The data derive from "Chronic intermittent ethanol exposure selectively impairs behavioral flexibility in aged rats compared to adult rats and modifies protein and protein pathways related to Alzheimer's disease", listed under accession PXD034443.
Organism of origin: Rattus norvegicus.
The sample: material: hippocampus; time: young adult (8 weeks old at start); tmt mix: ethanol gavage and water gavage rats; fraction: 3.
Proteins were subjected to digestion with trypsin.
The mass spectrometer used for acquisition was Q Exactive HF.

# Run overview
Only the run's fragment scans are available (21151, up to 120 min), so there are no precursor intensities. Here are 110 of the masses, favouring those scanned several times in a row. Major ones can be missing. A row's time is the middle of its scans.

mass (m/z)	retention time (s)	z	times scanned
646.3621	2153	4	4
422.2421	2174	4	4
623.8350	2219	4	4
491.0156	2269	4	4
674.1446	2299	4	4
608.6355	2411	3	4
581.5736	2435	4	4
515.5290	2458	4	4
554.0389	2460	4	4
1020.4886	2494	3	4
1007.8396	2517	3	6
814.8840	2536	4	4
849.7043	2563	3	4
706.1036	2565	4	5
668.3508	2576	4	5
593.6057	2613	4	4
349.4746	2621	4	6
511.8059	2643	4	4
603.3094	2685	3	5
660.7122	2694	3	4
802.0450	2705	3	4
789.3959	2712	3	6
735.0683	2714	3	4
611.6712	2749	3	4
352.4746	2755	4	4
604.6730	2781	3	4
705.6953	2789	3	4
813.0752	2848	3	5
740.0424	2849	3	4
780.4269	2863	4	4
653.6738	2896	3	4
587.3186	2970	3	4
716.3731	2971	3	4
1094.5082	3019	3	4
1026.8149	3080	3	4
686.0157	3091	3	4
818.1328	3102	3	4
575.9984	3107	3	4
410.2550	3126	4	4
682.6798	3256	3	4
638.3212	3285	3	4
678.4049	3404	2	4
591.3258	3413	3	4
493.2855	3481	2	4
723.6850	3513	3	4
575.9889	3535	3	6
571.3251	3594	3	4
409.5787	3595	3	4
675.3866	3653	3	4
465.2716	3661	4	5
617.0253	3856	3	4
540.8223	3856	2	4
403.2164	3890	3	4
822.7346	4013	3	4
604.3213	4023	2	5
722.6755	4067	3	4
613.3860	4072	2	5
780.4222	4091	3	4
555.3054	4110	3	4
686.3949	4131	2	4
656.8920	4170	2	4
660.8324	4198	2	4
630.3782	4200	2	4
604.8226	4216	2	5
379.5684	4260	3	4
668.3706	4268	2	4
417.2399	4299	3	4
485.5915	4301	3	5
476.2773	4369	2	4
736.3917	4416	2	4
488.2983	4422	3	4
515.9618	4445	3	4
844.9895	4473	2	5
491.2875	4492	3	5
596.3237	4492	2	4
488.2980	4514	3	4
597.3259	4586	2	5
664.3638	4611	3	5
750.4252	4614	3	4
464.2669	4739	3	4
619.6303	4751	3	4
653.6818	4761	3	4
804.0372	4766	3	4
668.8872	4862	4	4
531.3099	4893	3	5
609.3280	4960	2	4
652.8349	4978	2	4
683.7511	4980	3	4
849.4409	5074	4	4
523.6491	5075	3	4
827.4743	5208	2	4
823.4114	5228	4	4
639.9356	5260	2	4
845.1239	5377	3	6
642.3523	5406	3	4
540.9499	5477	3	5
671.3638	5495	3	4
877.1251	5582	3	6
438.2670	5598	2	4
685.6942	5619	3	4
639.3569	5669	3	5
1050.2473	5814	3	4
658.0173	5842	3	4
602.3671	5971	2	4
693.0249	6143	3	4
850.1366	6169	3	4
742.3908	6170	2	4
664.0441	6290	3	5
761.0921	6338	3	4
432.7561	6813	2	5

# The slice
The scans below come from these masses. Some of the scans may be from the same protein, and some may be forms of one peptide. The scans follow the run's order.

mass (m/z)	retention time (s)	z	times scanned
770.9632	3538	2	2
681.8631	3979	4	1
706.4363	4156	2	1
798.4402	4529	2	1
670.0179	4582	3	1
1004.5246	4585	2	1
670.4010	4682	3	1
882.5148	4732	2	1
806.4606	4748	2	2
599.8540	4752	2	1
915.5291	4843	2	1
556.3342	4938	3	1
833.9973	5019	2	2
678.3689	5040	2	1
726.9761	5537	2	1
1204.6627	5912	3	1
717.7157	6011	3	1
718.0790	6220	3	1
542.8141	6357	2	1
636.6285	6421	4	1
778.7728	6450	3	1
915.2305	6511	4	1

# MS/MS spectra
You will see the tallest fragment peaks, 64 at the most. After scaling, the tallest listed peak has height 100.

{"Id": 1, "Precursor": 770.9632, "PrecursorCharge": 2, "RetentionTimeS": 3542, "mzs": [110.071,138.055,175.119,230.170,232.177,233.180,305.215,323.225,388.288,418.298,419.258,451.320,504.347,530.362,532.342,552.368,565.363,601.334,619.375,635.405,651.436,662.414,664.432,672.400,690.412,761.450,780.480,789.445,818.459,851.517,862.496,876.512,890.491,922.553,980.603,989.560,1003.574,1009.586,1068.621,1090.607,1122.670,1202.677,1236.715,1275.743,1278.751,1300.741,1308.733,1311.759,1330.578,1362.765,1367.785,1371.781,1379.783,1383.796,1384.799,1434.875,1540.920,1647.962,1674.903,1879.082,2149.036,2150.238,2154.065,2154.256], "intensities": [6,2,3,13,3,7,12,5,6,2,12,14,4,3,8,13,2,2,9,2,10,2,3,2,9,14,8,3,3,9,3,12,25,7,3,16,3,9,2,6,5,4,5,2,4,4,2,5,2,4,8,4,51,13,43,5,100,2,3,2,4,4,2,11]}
Ion assignments: y1 = 451.320; y2 = 552.368; y4 = 780.480; y6 = 1009.586; b1 = 418.298; b2 = 532.342; b4 = 761.450; b6 = 989.560; b7 = 1090.607; a2 = 504.347; precursor = 1540.920; whole tag = 305.215
Proposed peptide: (tmtpro)-INQTLDTK(tmtpro) - strong

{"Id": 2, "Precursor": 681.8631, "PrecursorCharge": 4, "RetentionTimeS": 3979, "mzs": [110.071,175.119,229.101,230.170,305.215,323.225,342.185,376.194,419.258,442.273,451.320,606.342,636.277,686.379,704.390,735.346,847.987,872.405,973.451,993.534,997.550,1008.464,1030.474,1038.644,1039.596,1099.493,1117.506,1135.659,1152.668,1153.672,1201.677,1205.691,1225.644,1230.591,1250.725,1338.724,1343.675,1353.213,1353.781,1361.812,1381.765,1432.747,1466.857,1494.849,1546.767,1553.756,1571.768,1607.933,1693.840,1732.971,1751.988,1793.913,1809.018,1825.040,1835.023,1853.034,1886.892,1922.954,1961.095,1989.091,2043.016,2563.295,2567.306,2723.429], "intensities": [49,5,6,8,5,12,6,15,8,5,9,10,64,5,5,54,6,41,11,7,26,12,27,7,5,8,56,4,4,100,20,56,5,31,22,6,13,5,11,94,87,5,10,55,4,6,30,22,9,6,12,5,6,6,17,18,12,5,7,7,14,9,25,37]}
Ion assignments: y1 = 175.119; y4 = 376.194; y6 = 636.277; y7 = 735.346; y8 = 872.405; y9 = 973.451; y10 = 1030.474; y11 = 1117.506; y12 = 1230.591; y13 = 1343.675; y15 = 1571.768; b3 = 606.342; b4 = 1038.644; b5 = 1153.672; b6 = 1250.725; b7 = 1381.765; b8 = 1494.849; b9 = 1607.933; b10^2+ = 847.987; b11 = 1751.988; b12 = 1853.034; y11-H2O = 1099.493; y15-H2O = 1553.756; b5-H2O = 1135.659; b12-H2O = 1835.023; a8 = 1466.857; a12 = 1825.040; int. PM = 229.101; int. PML = 342.185; imm. H = 110.071; whole tag = 305.215
Proposed peptide: (tmtpro)-SVDK(tmtpro)DPMLLSGTHVMEGSGR - very strong

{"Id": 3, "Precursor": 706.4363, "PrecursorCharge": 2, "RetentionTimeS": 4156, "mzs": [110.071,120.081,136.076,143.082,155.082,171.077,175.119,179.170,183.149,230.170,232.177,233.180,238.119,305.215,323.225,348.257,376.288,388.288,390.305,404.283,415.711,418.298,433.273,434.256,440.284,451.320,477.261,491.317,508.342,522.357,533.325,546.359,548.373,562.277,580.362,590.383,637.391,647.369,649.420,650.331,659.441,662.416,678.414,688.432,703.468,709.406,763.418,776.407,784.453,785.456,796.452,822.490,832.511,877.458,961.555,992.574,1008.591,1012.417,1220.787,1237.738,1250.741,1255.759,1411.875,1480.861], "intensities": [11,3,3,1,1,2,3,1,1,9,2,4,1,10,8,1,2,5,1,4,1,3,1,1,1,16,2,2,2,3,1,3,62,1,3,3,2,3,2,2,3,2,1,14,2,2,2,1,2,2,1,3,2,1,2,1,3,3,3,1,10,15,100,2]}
Ion assignments: y1 = 451.320; y2 = 580.362; y3 = 709.406; y4 = 822.490; y6 = 1008.591; b1 = 404.283; b2 = 491.317; b3 = 590.383; b4 = 703.468; b5 = 832.511; b6 = 961.555; a1 = 376.288; precursor = 1411.875; whole tag = 305.215
Proposed peptide: (tmtpro)-VSVLEEK(tmtpro) - strong

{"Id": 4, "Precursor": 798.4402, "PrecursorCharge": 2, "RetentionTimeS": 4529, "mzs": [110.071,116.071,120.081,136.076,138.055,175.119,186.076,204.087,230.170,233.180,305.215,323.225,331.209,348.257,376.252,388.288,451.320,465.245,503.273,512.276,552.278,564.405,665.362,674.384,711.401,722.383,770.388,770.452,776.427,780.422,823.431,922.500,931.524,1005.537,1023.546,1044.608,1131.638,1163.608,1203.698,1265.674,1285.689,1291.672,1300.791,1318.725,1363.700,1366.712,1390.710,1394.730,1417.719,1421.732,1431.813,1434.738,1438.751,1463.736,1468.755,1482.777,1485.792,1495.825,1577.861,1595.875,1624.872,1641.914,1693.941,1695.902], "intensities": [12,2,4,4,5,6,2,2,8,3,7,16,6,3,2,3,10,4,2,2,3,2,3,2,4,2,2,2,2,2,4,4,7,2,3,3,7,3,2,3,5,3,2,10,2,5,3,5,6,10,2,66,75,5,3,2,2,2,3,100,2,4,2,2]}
Ion assignments: y1 = 175.119; y3 = 331.209; y6 = 674.384; y9 = 931.524; y10 = 1044.608; y11 = 1131.638; b1 = 465.245; b2 = 552.278; b3 = 665.362; b4 = 722.383; b5 = 823.431; b6 = 922.500; b7 = 1023.546; b9 = 1265.674; b7-H2O = 1005.537; precursor = 1595.875; whole tag = 305.215
Proposed peptide: (tmtpro)-C(cam)SLGTVTLEVGR - strong

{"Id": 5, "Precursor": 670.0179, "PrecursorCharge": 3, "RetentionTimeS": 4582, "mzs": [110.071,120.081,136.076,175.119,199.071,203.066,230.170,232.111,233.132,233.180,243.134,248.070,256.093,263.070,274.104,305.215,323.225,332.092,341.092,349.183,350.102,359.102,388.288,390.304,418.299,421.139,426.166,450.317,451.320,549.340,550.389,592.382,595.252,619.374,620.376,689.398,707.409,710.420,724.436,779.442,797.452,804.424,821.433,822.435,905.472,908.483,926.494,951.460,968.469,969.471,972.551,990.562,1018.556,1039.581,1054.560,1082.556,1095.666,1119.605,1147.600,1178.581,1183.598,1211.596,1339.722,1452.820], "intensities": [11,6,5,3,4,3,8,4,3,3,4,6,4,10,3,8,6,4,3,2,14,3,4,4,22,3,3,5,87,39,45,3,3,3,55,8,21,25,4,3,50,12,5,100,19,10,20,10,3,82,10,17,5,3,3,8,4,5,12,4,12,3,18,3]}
Ion assignments: y1 = 451.320; y2 = 550.389; y3 = 710.420; y4 = 797.452; y5 = 926.494; y6 = 1039.581; b1 = 418.299; b2 = 549.340; b3 = 620.376; b4 = 707.409; b5 = 822.435; b6 = 969.471; b7 = 1082.556; b8 = 1211.596; y4-H2O = 779.442; y5-H2O = 908.483; b4-H2O = 689.398; b5-H2O = 804.424; b6-CH4SO = 905.472; b6-H2O = 951.460; b7-CH4SO = 1018.556; b8-CH4SO = 1147.600; a1 = 390.304; a3 = 592.382; a7 = 1054.560; a8 = 1183.598; int. SD = 203.066; int. IE = 243.134; int. SC(cam) = 248.070; int. ASD-H2O = 256.093; int. DM(ox) = 263.070; int. ASD = 274.104; int. SDM(ox)-H2O = 332.092; int. SDM(ox) = 350.102; int. ASDM(ox) = 421.139; whole tag = 305.215
Proposed peptide: (tmtpro)-LMASDM(ox)IESC(cam)VK(tmtpro) - very strong

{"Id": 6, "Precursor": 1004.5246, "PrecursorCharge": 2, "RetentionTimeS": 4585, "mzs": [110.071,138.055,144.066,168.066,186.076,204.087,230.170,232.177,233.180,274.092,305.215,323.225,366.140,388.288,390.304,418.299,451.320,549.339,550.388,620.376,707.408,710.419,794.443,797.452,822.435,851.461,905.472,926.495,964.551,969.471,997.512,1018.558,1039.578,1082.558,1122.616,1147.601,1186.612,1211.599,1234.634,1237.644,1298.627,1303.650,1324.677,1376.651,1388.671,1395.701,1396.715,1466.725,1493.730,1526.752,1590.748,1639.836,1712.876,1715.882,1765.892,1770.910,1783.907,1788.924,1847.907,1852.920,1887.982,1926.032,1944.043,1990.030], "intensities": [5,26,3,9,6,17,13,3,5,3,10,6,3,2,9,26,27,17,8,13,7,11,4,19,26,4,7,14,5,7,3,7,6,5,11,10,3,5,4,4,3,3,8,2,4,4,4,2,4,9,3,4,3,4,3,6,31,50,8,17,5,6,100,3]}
Same neutral mass as scan 5, in a different charge state and at about the same time. Shared peaks include that scan's b7, b8, y1, y2, y3, y4, y5 and y6.
Ion assignments: y1 = 451.320; y2 = 550.388; y3 = 710.419; y4 = 797.452; y5 = 926.495; y6 = 1039.578; y7 = 1186.612; y9 = 1388.671; y11 = 1590.748; b1 = 418.299; b2 = 549.339; b3 = 620.376; b4 = 707.408; b5 = 822.435; b6 = 969.471; b7 = 1082.558; b8 = 1211.599; b9 = 1298.627; y7-CH4SO = 1122.616; y8-CH4SO = 1237.644; y9-CH4SO = 1324.677; y11-CH4SO = 1526.752; b6-CH4SO = 905.472; b7-CH4SO = 1018.558; b8-CH4SO = 1147.601; b9-CH4SO = 1234.634; b11-CH4SO = 1493.730; a1 = 390.304; a5 = 794.443; whole tag = 305.215
Proposed peptide: (tmtpro)-LMASDM(ox)IESC(cam)VK(tmtpro) - very strong

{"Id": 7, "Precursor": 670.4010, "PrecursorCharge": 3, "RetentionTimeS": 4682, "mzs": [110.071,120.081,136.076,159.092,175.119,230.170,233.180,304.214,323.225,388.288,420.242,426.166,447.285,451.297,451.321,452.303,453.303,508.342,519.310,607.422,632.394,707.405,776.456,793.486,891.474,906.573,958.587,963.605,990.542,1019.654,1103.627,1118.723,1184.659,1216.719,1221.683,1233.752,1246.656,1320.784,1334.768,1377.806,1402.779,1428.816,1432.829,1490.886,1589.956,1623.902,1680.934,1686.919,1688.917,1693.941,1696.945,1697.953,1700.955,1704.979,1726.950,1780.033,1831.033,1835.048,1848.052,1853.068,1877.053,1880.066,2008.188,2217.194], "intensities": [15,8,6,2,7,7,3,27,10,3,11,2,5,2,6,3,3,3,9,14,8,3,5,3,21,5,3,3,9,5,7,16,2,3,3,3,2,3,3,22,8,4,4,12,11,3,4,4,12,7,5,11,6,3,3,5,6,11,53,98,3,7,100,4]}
Ion assignments: y1 = 175.119; y2 = 607.422; y2^2+ = 304.214; y4 = 793.486; y5 = 906.573; y6 = 1019.654; y7 = 1118.723; y8 = 1233.752; y9 = 1320.784; y10 = 1377.806; y11 = 1490.886; y12 = 1589.956; b1 = 420.242; b2 = 519.310; b3 = 632.394; b6 = 891.474; b7 = 990.542; b8 = 1103.627; b9 = 1216.719; b11 = 1402.779
Proposed peptide: (tmtpro)-DVIGSDVLLADK(tmtpro)R - very strong

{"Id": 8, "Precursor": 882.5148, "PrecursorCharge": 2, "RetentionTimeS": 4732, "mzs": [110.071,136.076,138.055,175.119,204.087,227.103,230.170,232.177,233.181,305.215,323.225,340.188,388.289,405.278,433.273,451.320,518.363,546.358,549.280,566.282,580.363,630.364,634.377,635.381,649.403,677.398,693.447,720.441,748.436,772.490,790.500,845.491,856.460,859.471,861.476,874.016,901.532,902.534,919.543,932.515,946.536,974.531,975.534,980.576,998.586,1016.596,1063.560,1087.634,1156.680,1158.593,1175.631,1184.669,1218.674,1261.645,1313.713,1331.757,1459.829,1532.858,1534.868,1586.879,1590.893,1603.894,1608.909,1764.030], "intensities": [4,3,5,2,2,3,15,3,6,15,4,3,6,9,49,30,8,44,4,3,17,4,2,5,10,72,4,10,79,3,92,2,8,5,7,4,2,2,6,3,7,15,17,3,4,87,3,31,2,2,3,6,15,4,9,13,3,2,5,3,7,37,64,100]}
Ion assignments: y1 = 451.320; y2 = 580.363; y3 = 693.447; y4 = 790.500; y5 = 919.543; y6 = 1016.596; y7 = 1087.634; y8 = 1218.674; y9 = 1331.757; b1 = 433.273; b2 = 546.358; b3 = 677.398; b4 = 748.436; b5 = 845.491; b6 = 974.531; b8 = 1184.669; b9 = 1313.713; y4-H2O = 772.490; y5-H2O = 901.532; y6-H2O = 998.586; a1 = 405.278; a2 = 518.363; a3 = 649.403; a4 = 720.441; a6 = 946.536; a8 = 1156.680; precursor = 1764.030; int. PE = 227.103; int. EPL = 340.188; int. PEPLE = 566.282; whole tag = 305.215; y5-H2O isotope = 902.534; b6 isotope = 975.534
Proposed peptide: (tmtpro)-QLMAPEPLEK(tmtpro) - very strong

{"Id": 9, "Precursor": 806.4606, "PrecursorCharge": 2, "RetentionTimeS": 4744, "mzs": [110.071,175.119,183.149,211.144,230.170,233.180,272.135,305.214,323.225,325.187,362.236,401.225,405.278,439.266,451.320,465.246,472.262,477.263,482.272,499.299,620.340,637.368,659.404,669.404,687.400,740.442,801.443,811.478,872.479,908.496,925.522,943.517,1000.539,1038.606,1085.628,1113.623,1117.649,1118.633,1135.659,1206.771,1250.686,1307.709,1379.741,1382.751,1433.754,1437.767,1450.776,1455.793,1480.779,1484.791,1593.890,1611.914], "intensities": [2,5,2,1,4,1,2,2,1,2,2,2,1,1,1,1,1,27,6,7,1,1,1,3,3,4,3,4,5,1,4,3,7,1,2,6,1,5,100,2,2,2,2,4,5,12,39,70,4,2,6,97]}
Ion assignments: y1 = 175.119; y4 = 499.299; y6 = 669.404; y7 = 740.442; y8 = 811.478; y9 = 925.522; y10 = 1038.606; y11 = 1135.659; y12 = 1250.686; b1 = 362.236; b2 = 477.263; b4 = 687.400; b5 = 801.443; b6 = 872.479; b7 = 943.517; b8 = 1000.539; b9 = 1113.623; y2-NH3 = 272.135; y4-NH3 = 482.272; y9-NH3 = 908.496; y11-NH3 = 1118.633; a4 = 659.404; a9 = 1085.628; precursor = 1611.914; int. PL-CO = 183.149; int. PL = 211.144; int. PLN = 325.187; whole tag = 305.214
Proposed peptide: (tmtpro)-GDPLNAAGLPLNR - very strong

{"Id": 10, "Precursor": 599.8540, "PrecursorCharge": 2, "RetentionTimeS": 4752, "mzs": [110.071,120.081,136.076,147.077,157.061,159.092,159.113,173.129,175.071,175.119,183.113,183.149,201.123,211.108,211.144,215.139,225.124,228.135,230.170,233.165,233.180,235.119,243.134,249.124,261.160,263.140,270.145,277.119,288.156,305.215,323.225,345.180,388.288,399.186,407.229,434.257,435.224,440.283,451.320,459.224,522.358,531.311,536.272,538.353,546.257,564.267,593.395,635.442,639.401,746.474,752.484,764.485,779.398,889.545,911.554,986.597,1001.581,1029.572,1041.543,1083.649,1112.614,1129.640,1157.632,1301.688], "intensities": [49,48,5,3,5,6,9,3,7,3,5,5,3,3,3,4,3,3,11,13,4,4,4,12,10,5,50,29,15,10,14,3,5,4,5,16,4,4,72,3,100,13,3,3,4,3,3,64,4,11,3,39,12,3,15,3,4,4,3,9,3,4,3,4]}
Ion assignments: y1 = 451.320; y2 = 522.358; y3 = 635.442; y4 = 764.485; y5 = 911.554; b2 = 175.071; b3 = 288.156; b4 = 435.224; b5 = 564.267; y4-H2O = 746.474; b2-H2O = 157.061; b3-H2O = 270.145; b5-H2O = 546.257; a2 = 147.077; a4 = 407.229; a5 = 536.272; int. SL-CO = 173.129; int. SL-H2O = 183.113; int. SL = 201.123; int. EL-CO = 215.139; int. EL-H2O = 225.124; int. LF-CO = 233.165; int. EL = 243.134; int. FE-CO = 249.124; int. LF = 261.160; int. FE = 277.119; imm. F = 120.081; whole tag = 305.215
Proposed peptide: SSLFELAK(tmtpro) - very strong

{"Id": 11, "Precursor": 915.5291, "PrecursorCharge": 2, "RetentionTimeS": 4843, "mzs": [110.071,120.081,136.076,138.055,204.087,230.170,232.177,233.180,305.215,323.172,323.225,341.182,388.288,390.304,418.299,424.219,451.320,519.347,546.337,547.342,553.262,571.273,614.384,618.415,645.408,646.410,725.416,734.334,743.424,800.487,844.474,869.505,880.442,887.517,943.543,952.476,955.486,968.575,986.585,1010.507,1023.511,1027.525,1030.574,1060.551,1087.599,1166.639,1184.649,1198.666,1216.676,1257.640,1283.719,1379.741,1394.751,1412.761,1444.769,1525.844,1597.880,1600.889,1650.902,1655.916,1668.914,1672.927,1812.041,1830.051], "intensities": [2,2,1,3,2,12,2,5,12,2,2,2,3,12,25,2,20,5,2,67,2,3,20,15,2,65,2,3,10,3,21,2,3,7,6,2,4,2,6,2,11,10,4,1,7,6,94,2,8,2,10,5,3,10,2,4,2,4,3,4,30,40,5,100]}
Ion assignments: y1 = 451.320; y2 = 614.384; y3 = 743.424; y4 = 844.474; y5 = 943.543; y6 = 1030.574; y7 = 1087.599; y8 = 1184.649; y9 = 1283.719; y10 = 1412.761; b1 = 418.299; b2 = 547.342; b3 = 646.410; b5 = 800.487; b6 = 887.517; b7 = 986.585; b9 = 1216.676; b10 = 1379.741; y3-H2O = 725.416; y8-H2O = 1166.639; y10-H2O = 1394.751; b6-H2O = 869.505; b7-H2O = 968.575; b9-H2O = 1198.666; a1 = 390.304; a2 = 519.347; a3 = 618.415; precursor = 1830.051; int. VPGS = 341.182; int. PGSVTE = 571.273; imm. Y = 136.076; whole tag = 305.215
Proposed peptide: (tmtpro)-IEVPGSVTEYK(tmtpro) - very strong

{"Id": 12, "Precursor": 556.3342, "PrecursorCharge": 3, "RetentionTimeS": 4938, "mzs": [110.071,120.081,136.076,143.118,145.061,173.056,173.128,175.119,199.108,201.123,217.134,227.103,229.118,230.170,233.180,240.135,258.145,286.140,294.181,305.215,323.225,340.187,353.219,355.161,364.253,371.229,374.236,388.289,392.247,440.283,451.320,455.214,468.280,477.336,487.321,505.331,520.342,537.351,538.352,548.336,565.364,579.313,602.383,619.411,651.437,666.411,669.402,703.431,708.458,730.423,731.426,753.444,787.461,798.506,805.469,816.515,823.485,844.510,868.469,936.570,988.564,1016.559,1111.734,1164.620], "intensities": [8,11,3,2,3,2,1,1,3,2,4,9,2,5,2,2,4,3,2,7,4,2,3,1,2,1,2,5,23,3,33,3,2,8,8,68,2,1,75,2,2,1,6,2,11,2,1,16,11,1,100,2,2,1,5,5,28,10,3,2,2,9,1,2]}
Ion assignments: y1 = 451.320; y2 = 538.352; y3 = 651.437; y4 = 708.458; y5 = 823.485; y6 = 936.570; b1 = 392.247; b2 = 505.331; b3 = 602.383; b4 = 731.426; b5 = 844.510; b7 = 1016.559; y2-H2O = 520.342; y5-H2O = 805.469; b2-H2O = 487.321; a1 = 364.253; a2 = 477.336; a4 = 703.431; a5 = 816.515; a7 = 988.564; int. DG-CO = 145.061; int. DG = 173.056; int. LS-CO = 173.128; int. PE-CO = 199.108; int. LS = 201.123; int. PE = 227.103; int. ID = 229.118; int. GLS-H2O = 240.135; int. GLS = 258.145; int. IDG = 286.140; int. LPE = 340.187; int. PEID = 455.214; whole tag = 305.215
Proposed peptide: (tmtpro)-SLPEIDGLSK(tmtpro) - very strong

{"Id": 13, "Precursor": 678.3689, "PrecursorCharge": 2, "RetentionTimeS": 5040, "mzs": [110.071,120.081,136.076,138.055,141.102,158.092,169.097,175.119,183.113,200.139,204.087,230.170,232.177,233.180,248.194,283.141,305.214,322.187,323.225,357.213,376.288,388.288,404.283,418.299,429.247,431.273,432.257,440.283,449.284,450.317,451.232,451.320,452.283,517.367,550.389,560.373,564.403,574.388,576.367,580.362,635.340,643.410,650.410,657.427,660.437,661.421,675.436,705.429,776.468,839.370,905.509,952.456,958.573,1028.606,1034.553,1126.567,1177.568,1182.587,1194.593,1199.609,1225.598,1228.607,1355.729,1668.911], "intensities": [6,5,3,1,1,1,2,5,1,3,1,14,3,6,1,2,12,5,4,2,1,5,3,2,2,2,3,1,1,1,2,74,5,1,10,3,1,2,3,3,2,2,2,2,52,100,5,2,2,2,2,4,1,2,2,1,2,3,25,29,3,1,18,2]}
Ion assignments: y1 = 175.119; y2 = 322.187; y3 = 451.232; y7 = 839.370; y8 = 952.456; b1 = 404.283; b2 = 517.367; b3 = 574.388; b4 = 705.429; b5 = 776.468; b6 = 905.509; b7 = 1034.553; y1-NH3 = 158.092; a1 = 376.288; precursor = 1355.729; imm. F = 120.081; whole tag = 305.214
Proposed peptide: (tmtpro)-VLGMAEEFR - strong

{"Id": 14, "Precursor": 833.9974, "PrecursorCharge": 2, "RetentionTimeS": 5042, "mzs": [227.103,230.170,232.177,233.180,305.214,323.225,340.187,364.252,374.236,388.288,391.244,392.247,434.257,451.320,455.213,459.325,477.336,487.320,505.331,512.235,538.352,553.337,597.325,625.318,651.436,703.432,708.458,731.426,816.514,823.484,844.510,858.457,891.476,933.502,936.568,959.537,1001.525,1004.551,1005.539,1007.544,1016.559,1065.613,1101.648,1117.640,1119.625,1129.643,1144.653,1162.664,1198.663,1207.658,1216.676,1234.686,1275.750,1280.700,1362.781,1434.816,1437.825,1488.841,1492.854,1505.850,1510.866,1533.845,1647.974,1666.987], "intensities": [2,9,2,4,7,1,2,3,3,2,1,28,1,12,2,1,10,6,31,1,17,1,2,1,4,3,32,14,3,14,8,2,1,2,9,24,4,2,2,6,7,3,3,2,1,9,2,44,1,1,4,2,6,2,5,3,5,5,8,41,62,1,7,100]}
Same neutral mass as scan 12, in a different charge state, but 2 min later. Shared peaks include that scan's b5, b7, y1, y2, y3, y4, y5 and y6.
Ion assignments: y1 = 451.320; y2 = 538.352; y3 = 651.436; y4 = 708.458; y5 = 823.484; y6 = 936.568; y7 = 1065.613; y8 = 1162.664; y9 = 1275.750; b1 = 392.247; b2 = 505.331; b4 = 731.426; b5 = 844.510; b6 = 959.537; b7 = 1016.559; b8 = 1129.643; b9 = 1216.676; y8-H2O = 1144.653; b2-H2O = 487.320; b9-H2O = 1198.663; a1 = 364.252; a2 = 477.336; a4 = 703.432; a5 = 816.514; a8 = 1101.648; precursor = 1666.987; int. PE = 227.103; int. LPE = 340.187; int. PEID = 455.213; int. PEIDG = 512.235; int. PEIDGL = 625.318; whole tag = 305.214
Proposed peptide: (tmtpro)-SLPEIDGLSK(tmtpro) - very strong

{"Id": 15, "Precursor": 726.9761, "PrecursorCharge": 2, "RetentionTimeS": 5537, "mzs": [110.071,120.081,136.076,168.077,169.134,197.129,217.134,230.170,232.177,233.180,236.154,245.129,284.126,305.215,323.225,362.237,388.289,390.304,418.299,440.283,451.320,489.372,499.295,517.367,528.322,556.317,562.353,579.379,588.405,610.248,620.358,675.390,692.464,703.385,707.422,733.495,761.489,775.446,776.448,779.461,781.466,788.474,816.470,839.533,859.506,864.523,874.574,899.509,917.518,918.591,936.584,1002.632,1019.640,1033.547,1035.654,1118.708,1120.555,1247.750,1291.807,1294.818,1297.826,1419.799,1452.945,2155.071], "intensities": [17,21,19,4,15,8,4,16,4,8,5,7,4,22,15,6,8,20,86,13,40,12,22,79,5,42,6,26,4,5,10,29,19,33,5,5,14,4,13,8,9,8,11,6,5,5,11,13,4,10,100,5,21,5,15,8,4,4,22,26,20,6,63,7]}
Ion assignments: y1 = 451.320; y2 = 579.379; y3 = 692.464; y4 = 839.533; y5 = 936.584; y6 = 1035.654; b1 = 418.299; b2 = 517.367; b4 = 761.489; b5 = 874.574; b6 = 1002.632; y2-NH3 = 562.353; a1 = 390.304; a2 = 489.372; a4 = 733.495; precursor = 1452.945; int. VP-CO = 169.134; int. VP = 197.129; int. PF-CO = 217.134; int. PF = 245.129; imm. F = 120.081; whole tag = 305.215
Proposed peptide: (tmtpro)-LVPFIQK(tmtpro) - weak; (tmtpro)-LVPFLQK(tmtpro) - weak
I/L variants: identical fragment masses.

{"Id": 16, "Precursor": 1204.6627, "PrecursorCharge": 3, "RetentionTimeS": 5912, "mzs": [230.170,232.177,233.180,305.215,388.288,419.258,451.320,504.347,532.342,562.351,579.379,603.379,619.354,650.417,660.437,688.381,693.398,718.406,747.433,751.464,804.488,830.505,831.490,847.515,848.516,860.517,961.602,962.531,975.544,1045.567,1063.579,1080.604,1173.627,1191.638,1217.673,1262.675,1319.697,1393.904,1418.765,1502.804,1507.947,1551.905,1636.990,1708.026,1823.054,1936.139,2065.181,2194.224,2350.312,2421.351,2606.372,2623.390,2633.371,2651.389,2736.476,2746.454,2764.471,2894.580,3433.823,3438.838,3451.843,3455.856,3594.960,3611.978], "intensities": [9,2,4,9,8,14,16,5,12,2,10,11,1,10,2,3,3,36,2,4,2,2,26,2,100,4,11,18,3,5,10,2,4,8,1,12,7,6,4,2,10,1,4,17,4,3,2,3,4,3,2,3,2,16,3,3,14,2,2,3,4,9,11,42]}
Ion assignments: y1 = 451.320; y2 = 579.379; y3 = 650.417; y4 = 751.464; y5 = 848.516; y6 = 961.602; y7 = 1393.904; y8 = 1507.947; y9 = 1636.990; y10 = 1708.026; y11 = 1823.054; y12 = 1936.139; y13 = 2065.181; y14 = 2194.224; y16 = 2350.312; y17 = 2421.351; y21 = 2894.580; b1 = 419.258; b2 = 532.342; b3 = 603.379; b4 = 718.406; b5 = 831.490; b6 = 962.531; b7 = 1063.579; b8 = 1191.638; b9 = 1262.675; b10 = 1319.697; b11 = 1418.765; b19 = 2651.389; b20 = 2764.471; y2-NH3 = 562.351; y5-H2O = 830.505; b7-H2O = 1045.567; b8-H2O = 1173.627; b19-H2O = 2633.371; b20-H2O = 2746.454; a2 = 504.347; a19 = 2623.390; a20 = 2736.476; precursor = 3611.978; int. NK(tmtpro)I = 660.437; int. AENK(tmtpro) = 747.433; whole tag = 305.215
Proposed peptide: (tmtpro)-NIADLMTQAGVEELDAENK(tmtpro)IPTAQK(tmtpro) - very strong

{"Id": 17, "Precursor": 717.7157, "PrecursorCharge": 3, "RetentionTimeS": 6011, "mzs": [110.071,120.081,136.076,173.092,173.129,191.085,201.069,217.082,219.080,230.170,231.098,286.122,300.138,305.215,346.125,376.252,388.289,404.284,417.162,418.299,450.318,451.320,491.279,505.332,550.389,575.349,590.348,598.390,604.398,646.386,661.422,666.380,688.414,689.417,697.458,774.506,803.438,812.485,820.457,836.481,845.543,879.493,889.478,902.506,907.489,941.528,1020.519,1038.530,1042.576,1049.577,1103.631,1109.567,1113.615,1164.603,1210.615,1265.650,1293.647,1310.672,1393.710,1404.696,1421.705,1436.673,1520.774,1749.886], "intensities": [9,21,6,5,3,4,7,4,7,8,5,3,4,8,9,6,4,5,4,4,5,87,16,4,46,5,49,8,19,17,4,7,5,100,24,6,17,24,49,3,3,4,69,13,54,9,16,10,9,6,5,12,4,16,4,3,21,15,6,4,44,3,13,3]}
Ion assignments: y1 = 451.320; y2 = 550.389; y3 = 697.458; y4 = 812.485; y5 = 941.528; y6 = 1042.576; y7 = 1113.615; b1 = 376.252; b2 = 491.279; b3 = 590.348; b4 = 689.417; b5 = 820.457; b6 = 907.489; b7 = 1038.530; b8 = 1109.567; b9 = 1210.615; b6-H2O = 889.478; b7-H2O = 1020.519; b11-H2O = 1436.673; a4 = 661.422; a6 = 879.493; int. AT = 173.092; int. MS-CO = 191.085; int. MS-H2O = 201.069; int. MS = 219.080; int. TE = 231.098; int. TED = 346.125; int. ATED = 417.162; imm. F = 120.081; whole tag = 305.215
Proposed peptide: (tmtpro)-ADVVMSMATEDFVK(tmtpro) - very strong

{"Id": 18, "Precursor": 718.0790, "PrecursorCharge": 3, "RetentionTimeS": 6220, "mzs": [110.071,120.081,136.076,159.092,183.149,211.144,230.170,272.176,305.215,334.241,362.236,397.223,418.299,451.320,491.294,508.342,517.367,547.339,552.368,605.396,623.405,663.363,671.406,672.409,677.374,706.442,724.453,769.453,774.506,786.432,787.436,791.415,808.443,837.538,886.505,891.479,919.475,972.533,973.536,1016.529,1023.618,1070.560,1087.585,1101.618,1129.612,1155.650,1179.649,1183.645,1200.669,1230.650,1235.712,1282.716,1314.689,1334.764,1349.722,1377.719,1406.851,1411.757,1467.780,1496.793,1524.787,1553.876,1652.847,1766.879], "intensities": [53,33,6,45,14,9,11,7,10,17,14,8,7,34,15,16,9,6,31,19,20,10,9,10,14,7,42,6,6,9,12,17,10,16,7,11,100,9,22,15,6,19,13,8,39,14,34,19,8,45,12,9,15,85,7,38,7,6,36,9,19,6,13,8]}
Ion assignments: y1 = 451.320; y2 = 552.368; y3 = 623.405; y4 = 724.453; y5 = 837.538; y6 = 1023.618; b1 = 491.294; b2 = 677.374; b4 = 791.415; b5 = 919.475; b6 = 1016.529; b7 = 1129.612; y3-H2O = 605.396; y4-H2O = 706.442; y9-H2O^2+ = 672.409; b9-NH3 = 1411.757; a5 = 891.479; a7 = 1101.618; int. PLW = 397.223; imm. W = 159.092; whole tag = 305.215
Proposed peptide: (tmtpro)-WWGGQPLWITATK(tmtpro) - very strong

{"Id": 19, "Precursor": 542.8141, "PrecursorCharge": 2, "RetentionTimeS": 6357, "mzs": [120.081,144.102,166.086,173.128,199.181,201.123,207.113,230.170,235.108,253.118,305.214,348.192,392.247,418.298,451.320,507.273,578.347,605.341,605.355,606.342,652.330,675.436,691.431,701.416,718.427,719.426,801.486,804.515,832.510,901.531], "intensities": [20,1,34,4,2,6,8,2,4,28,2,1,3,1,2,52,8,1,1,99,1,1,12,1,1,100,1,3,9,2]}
Ion assignments: y1 = 166.086; y2 = 253.118; b1 = 392.247; b2 = 507.273; b3 = 606.342; b4 = 719.426; b5 = 832.510; y2-H2O = 235.108; y3-H2O = 348.192; b4-H2O = 701.416; b6-H2O = 901.531; a4 = 691.431; a5 = 804.515; int. LS-CO = 173.128; int. LS = 201.123; imm. F = 120.081; whole tag = 305.214
Proposed peptide: (tmtpro)-SDVLLSF - very strong

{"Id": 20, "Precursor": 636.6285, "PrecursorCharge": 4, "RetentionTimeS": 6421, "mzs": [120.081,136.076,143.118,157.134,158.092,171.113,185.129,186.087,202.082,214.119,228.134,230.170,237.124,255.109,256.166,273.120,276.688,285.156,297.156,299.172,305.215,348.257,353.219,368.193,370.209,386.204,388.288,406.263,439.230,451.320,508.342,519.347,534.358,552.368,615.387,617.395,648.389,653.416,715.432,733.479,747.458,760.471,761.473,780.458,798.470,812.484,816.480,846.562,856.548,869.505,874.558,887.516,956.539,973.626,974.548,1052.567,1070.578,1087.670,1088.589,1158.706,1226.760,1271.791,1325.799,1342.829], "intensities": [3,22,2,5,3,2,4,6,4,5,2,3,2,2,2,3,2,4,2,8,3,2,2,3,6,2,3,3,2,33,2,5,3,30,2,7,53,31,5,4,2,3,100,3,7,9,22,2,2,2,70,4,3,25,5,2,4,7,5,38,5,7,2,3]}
Ion assignments: y1 = 451.320; y2 = 552.368; y2^2+ = 276.688; y3 = 653.416; y4 = 816.480; y5 = 887.516; y6 = 974.548; y7 = 1088.589; b1 = 406.263; b2 = 519.347; b3 = 648.389; b4 = 761.473; b5 = 874.558; b6 = 973.626; b7 = 1087.670; b8 = 1158.706; b9 = 1271.791; b10 = 1342.829; y2-H2O = 534.358; y4-H2O = 798.470; y5-H2O = 869.505; y6-H2O = 956.539; y7-H2O = 1070.578; b5-H2O = 856.548; b10-NH3 = 1325.799; a4 = 733.479; a5 = 846.562; int. AI-CO = 157.134; int. NA-CO = 158.092; int. AI = 185.129; int. NA = 186.087; int. NS = 202.082; int. VN = 214.119; int. IN = 228.134; int. NSA-H2O = 255.109; int. AIA = 256.166; int. NSA = 273.120; int. VNA = 285.156; int. NAI = 299.172; int. NAIA = 370.209; int. AINS = 386.204; imm. Y = 136.076; whole tag = 305.215
Proposed peptide: (tmtpro)-TLELLVNAIAINSAYTTK(tmtpro) - very strong

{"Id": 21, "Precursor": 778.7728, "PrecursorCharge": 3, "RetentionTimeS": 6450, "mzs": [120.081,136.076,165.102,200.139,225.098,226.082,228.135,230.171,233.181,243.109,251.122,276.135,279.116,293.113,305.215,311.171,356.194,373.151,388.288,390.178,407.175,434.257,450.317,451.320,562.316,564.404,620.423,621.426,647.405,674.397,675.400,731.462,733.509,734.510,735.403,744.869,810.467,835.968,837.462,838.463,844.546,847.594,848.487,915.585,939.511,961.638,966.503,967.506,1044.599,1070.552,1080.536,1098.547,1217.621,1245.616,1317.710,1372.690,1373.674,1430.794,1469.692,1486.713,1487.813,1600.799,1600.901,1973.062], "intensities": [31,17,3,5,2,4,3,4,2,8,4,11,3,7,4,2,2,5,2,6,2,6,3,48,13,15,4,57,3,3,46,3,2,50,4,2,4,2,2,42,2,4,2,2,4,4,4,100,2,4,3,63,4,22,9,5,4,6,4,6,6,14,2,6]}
Ion assignments: y1 = 451.320; y2 = 564.404; y3 = 621.426; y4 = 734.510; y5 = 847.594; y6 = 961.638; b1 = 434.257; b2 = 562.316; b3 = 675.400; b4 = 838.463; b5 = 967.506; b6 = 1098.547; b7 = 1245.616; b8 = 1373.674; b10 = 1600.799; b6-H2O = 1080.536; a3 = 647.405; a4 = 810.467; a5 = 939.511; a6 = 1070.552; a7 = 1217.621; int. NI-CO = 200.139; int. NI = 228.135; int. QN = 243.109; int. MF-CO = 251.122; int. FQ = 276.135; int. MF = 279.116; int. YE = 293.113; int. QNI = 356.194; int. FQN = 390.178; int. MFQ = 407.175; imm. F = 120.081; imm. Y = 136.076; whole tag = 305.215
Proposed peptide: (tmtpro)-EQLYEMFQNILGIK(tmtpro) - very strong

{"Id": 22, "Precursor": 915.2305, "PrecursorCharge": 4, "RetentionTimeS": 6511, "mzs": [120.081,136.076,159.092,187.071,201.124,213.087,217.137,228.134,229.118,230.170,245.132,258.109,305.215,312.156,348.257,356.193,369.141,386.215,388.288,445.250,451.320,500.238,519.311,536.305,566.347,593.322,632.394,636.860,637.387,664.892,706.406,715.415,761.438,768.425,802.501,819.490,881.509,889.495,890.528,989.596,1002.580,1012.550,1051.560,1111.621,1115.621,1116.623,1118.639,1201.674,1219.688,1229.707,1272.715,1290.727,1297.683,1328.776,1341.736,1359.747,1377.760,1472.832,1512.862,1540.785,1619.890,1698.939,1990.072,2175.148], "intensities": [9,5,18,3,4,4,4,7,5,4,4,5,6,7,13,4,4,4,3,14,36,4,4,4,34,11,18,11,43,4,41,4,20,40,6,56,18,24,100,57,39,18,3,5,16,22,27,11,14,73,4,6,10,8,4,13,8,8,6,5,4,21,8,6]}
Ion assignments: y1 = 451.320; y2 = 566.347; y3 = 637.387; y4 = 768.425; y5 = 881.509; y6 = 1012.550; y7 = 1111.621; y9 = 1297.683; y11 = 1540.785; b3 = 593.322; b4 = 706.406; b5 = 819.490; b6 = 890.528; b7 = 989.596; b8 = 1118.639; b9 = 1219.688; b10 = 1290.727; b11 = 1377.760; b13 = 1619.890; b16 = 1990.072; b18 = 2175.148; b9-H2O = 1201.674; b10-H2O = 1272.715; b11-H2O = 1359.747; b12-H2O = 1472.832; int. GE = 187.071; int. SL = 201.124; int. ML-CO = 217.137; int. NL = 228.134; int. VE = 229.118; int. ML = 245.132; int. EQ = 258.109; int. LEEQ = 500.238; imm. W = 159.092; whole tag = 305.215
Proposed peptide: (tmtpro)-SSNLLAVETASLEEQLQGWGEVMLMADK(tmtpro) - very strong

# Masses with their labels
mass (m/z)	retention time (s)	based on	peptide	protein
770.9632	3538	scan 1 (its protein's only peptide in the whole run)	(tmtpro)-INQTLDTK(tmtpro)	Myh7b (rests on one peptide)
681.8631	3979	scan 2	(tmtpro)-SVDK(tmtpro)DPMLLSGTHVMEGSGR	Atp2b2
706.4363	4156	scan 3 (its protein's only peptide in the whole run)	(tmtpro)-VSVLEEK(tmtpro)	Trip11 (rests on one peptide)
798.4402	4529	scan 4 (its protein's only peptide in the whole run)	(tmtpro)-C(cam)SLGTVTLEVGR	Mpdz (rests on one peptide)
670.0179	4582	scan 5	(tmtpro)-LMASDM(ox)IESC(cam)VK(tmtpro)	Cadps
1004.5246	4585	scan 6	(tmtpro)-LMASDM(ox)IESC(cam)VK(tmtpro)	Cadps
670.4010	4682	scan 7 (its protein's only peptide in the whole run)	(tmtpro)-DVIGSDVLLADK(tmtpro)R	Tbc1d25 (rests on one peptide)
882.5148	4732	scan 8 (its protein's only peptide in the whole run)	(tmtpro)-QLMAPEPLEK(tmtpro)	Cox19 (rests on one peptide)
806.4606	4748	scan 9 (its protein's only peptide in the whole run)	(tmtpro)-GDPLNAAGLPLNR	Asmtl (rests on one peptide)
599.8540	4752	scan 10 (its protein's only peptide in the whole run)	SSLFELAK(tmtpro)	Slc38a1 (rests on one peptide)
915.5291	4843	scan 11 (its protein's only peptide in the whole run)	(tmtpro)-IEVPGSVTEYK(tmtpro)	Mpi (rests on one peptide)
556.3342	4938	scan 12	(tmtpro)-SLPEIDGLSK(tmtpro)	Cadps
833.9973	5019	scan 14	(tmtpro)-SLPEIDGLSK(tmtpro)	Cadps
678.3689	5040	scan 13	(tmtpro)-VLGMAEEFR	Hsdl2
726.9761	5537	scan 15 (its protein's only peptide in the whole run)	(tmtpro)-LVPFIQK(tmtpro) (I or L uncertain)	Snx14 (rests on one peptide)
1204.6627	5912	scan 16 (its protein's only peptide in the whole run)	(tmtpro)-NIADLMTQAGVEELDAENK(tmtpro)IPTAQK(tmtpro)	Hsbp1 (rests on one peptide)
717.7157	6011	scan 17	(tmtpro)-ADVVMSMATEDFVK(tmtpro)	Hsdl2
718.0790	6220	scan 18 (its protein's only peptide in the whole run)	(tmtpro)-WWGGQPLWITATK(tmtpro)	Enpp2 (rests on one peptide)
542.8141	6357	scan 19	(tmtpro)-SDVLLSF	Cadps
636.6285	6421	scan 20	(tmtpro)-TLELLVNAIAINSAYTTK(tmtpro)	Atp2b2
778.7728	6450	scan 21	(tmtpro)-EQLYEMFQNILGIK(tmtpro)	Cadps
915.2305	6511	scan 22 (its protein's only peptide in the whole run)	(tmtpro)-SSNLLAVETASLEEQLQGWGEVMLMADK(tmtpro)	Arl6ip1 (rests on one peptide)

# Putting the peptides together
- Scans 2 and 20: 2 peptides of Plasma membrane calcium-transporting ATPase 2 (Atp2b2, P11506). These scans cover residues 251-270 and 534-551 of its 1243 residues.
- Scans 5, 6, 12, 14, 19 and 21: 4 peptides of Calcium-dependent secretion activator 1 (Cadps, Q62717). These scans cover residues 219-228, 269-282, 390-396 and 1034-1045 of its 1289 residues.
- Scans 13 and 17: 2 peptides of Hydroxysteroid dehydrogenase-like protein 2 (Hsdl2, Q4V8F9). These scans cover residues 179-187 and 471-484 of its 524 residues.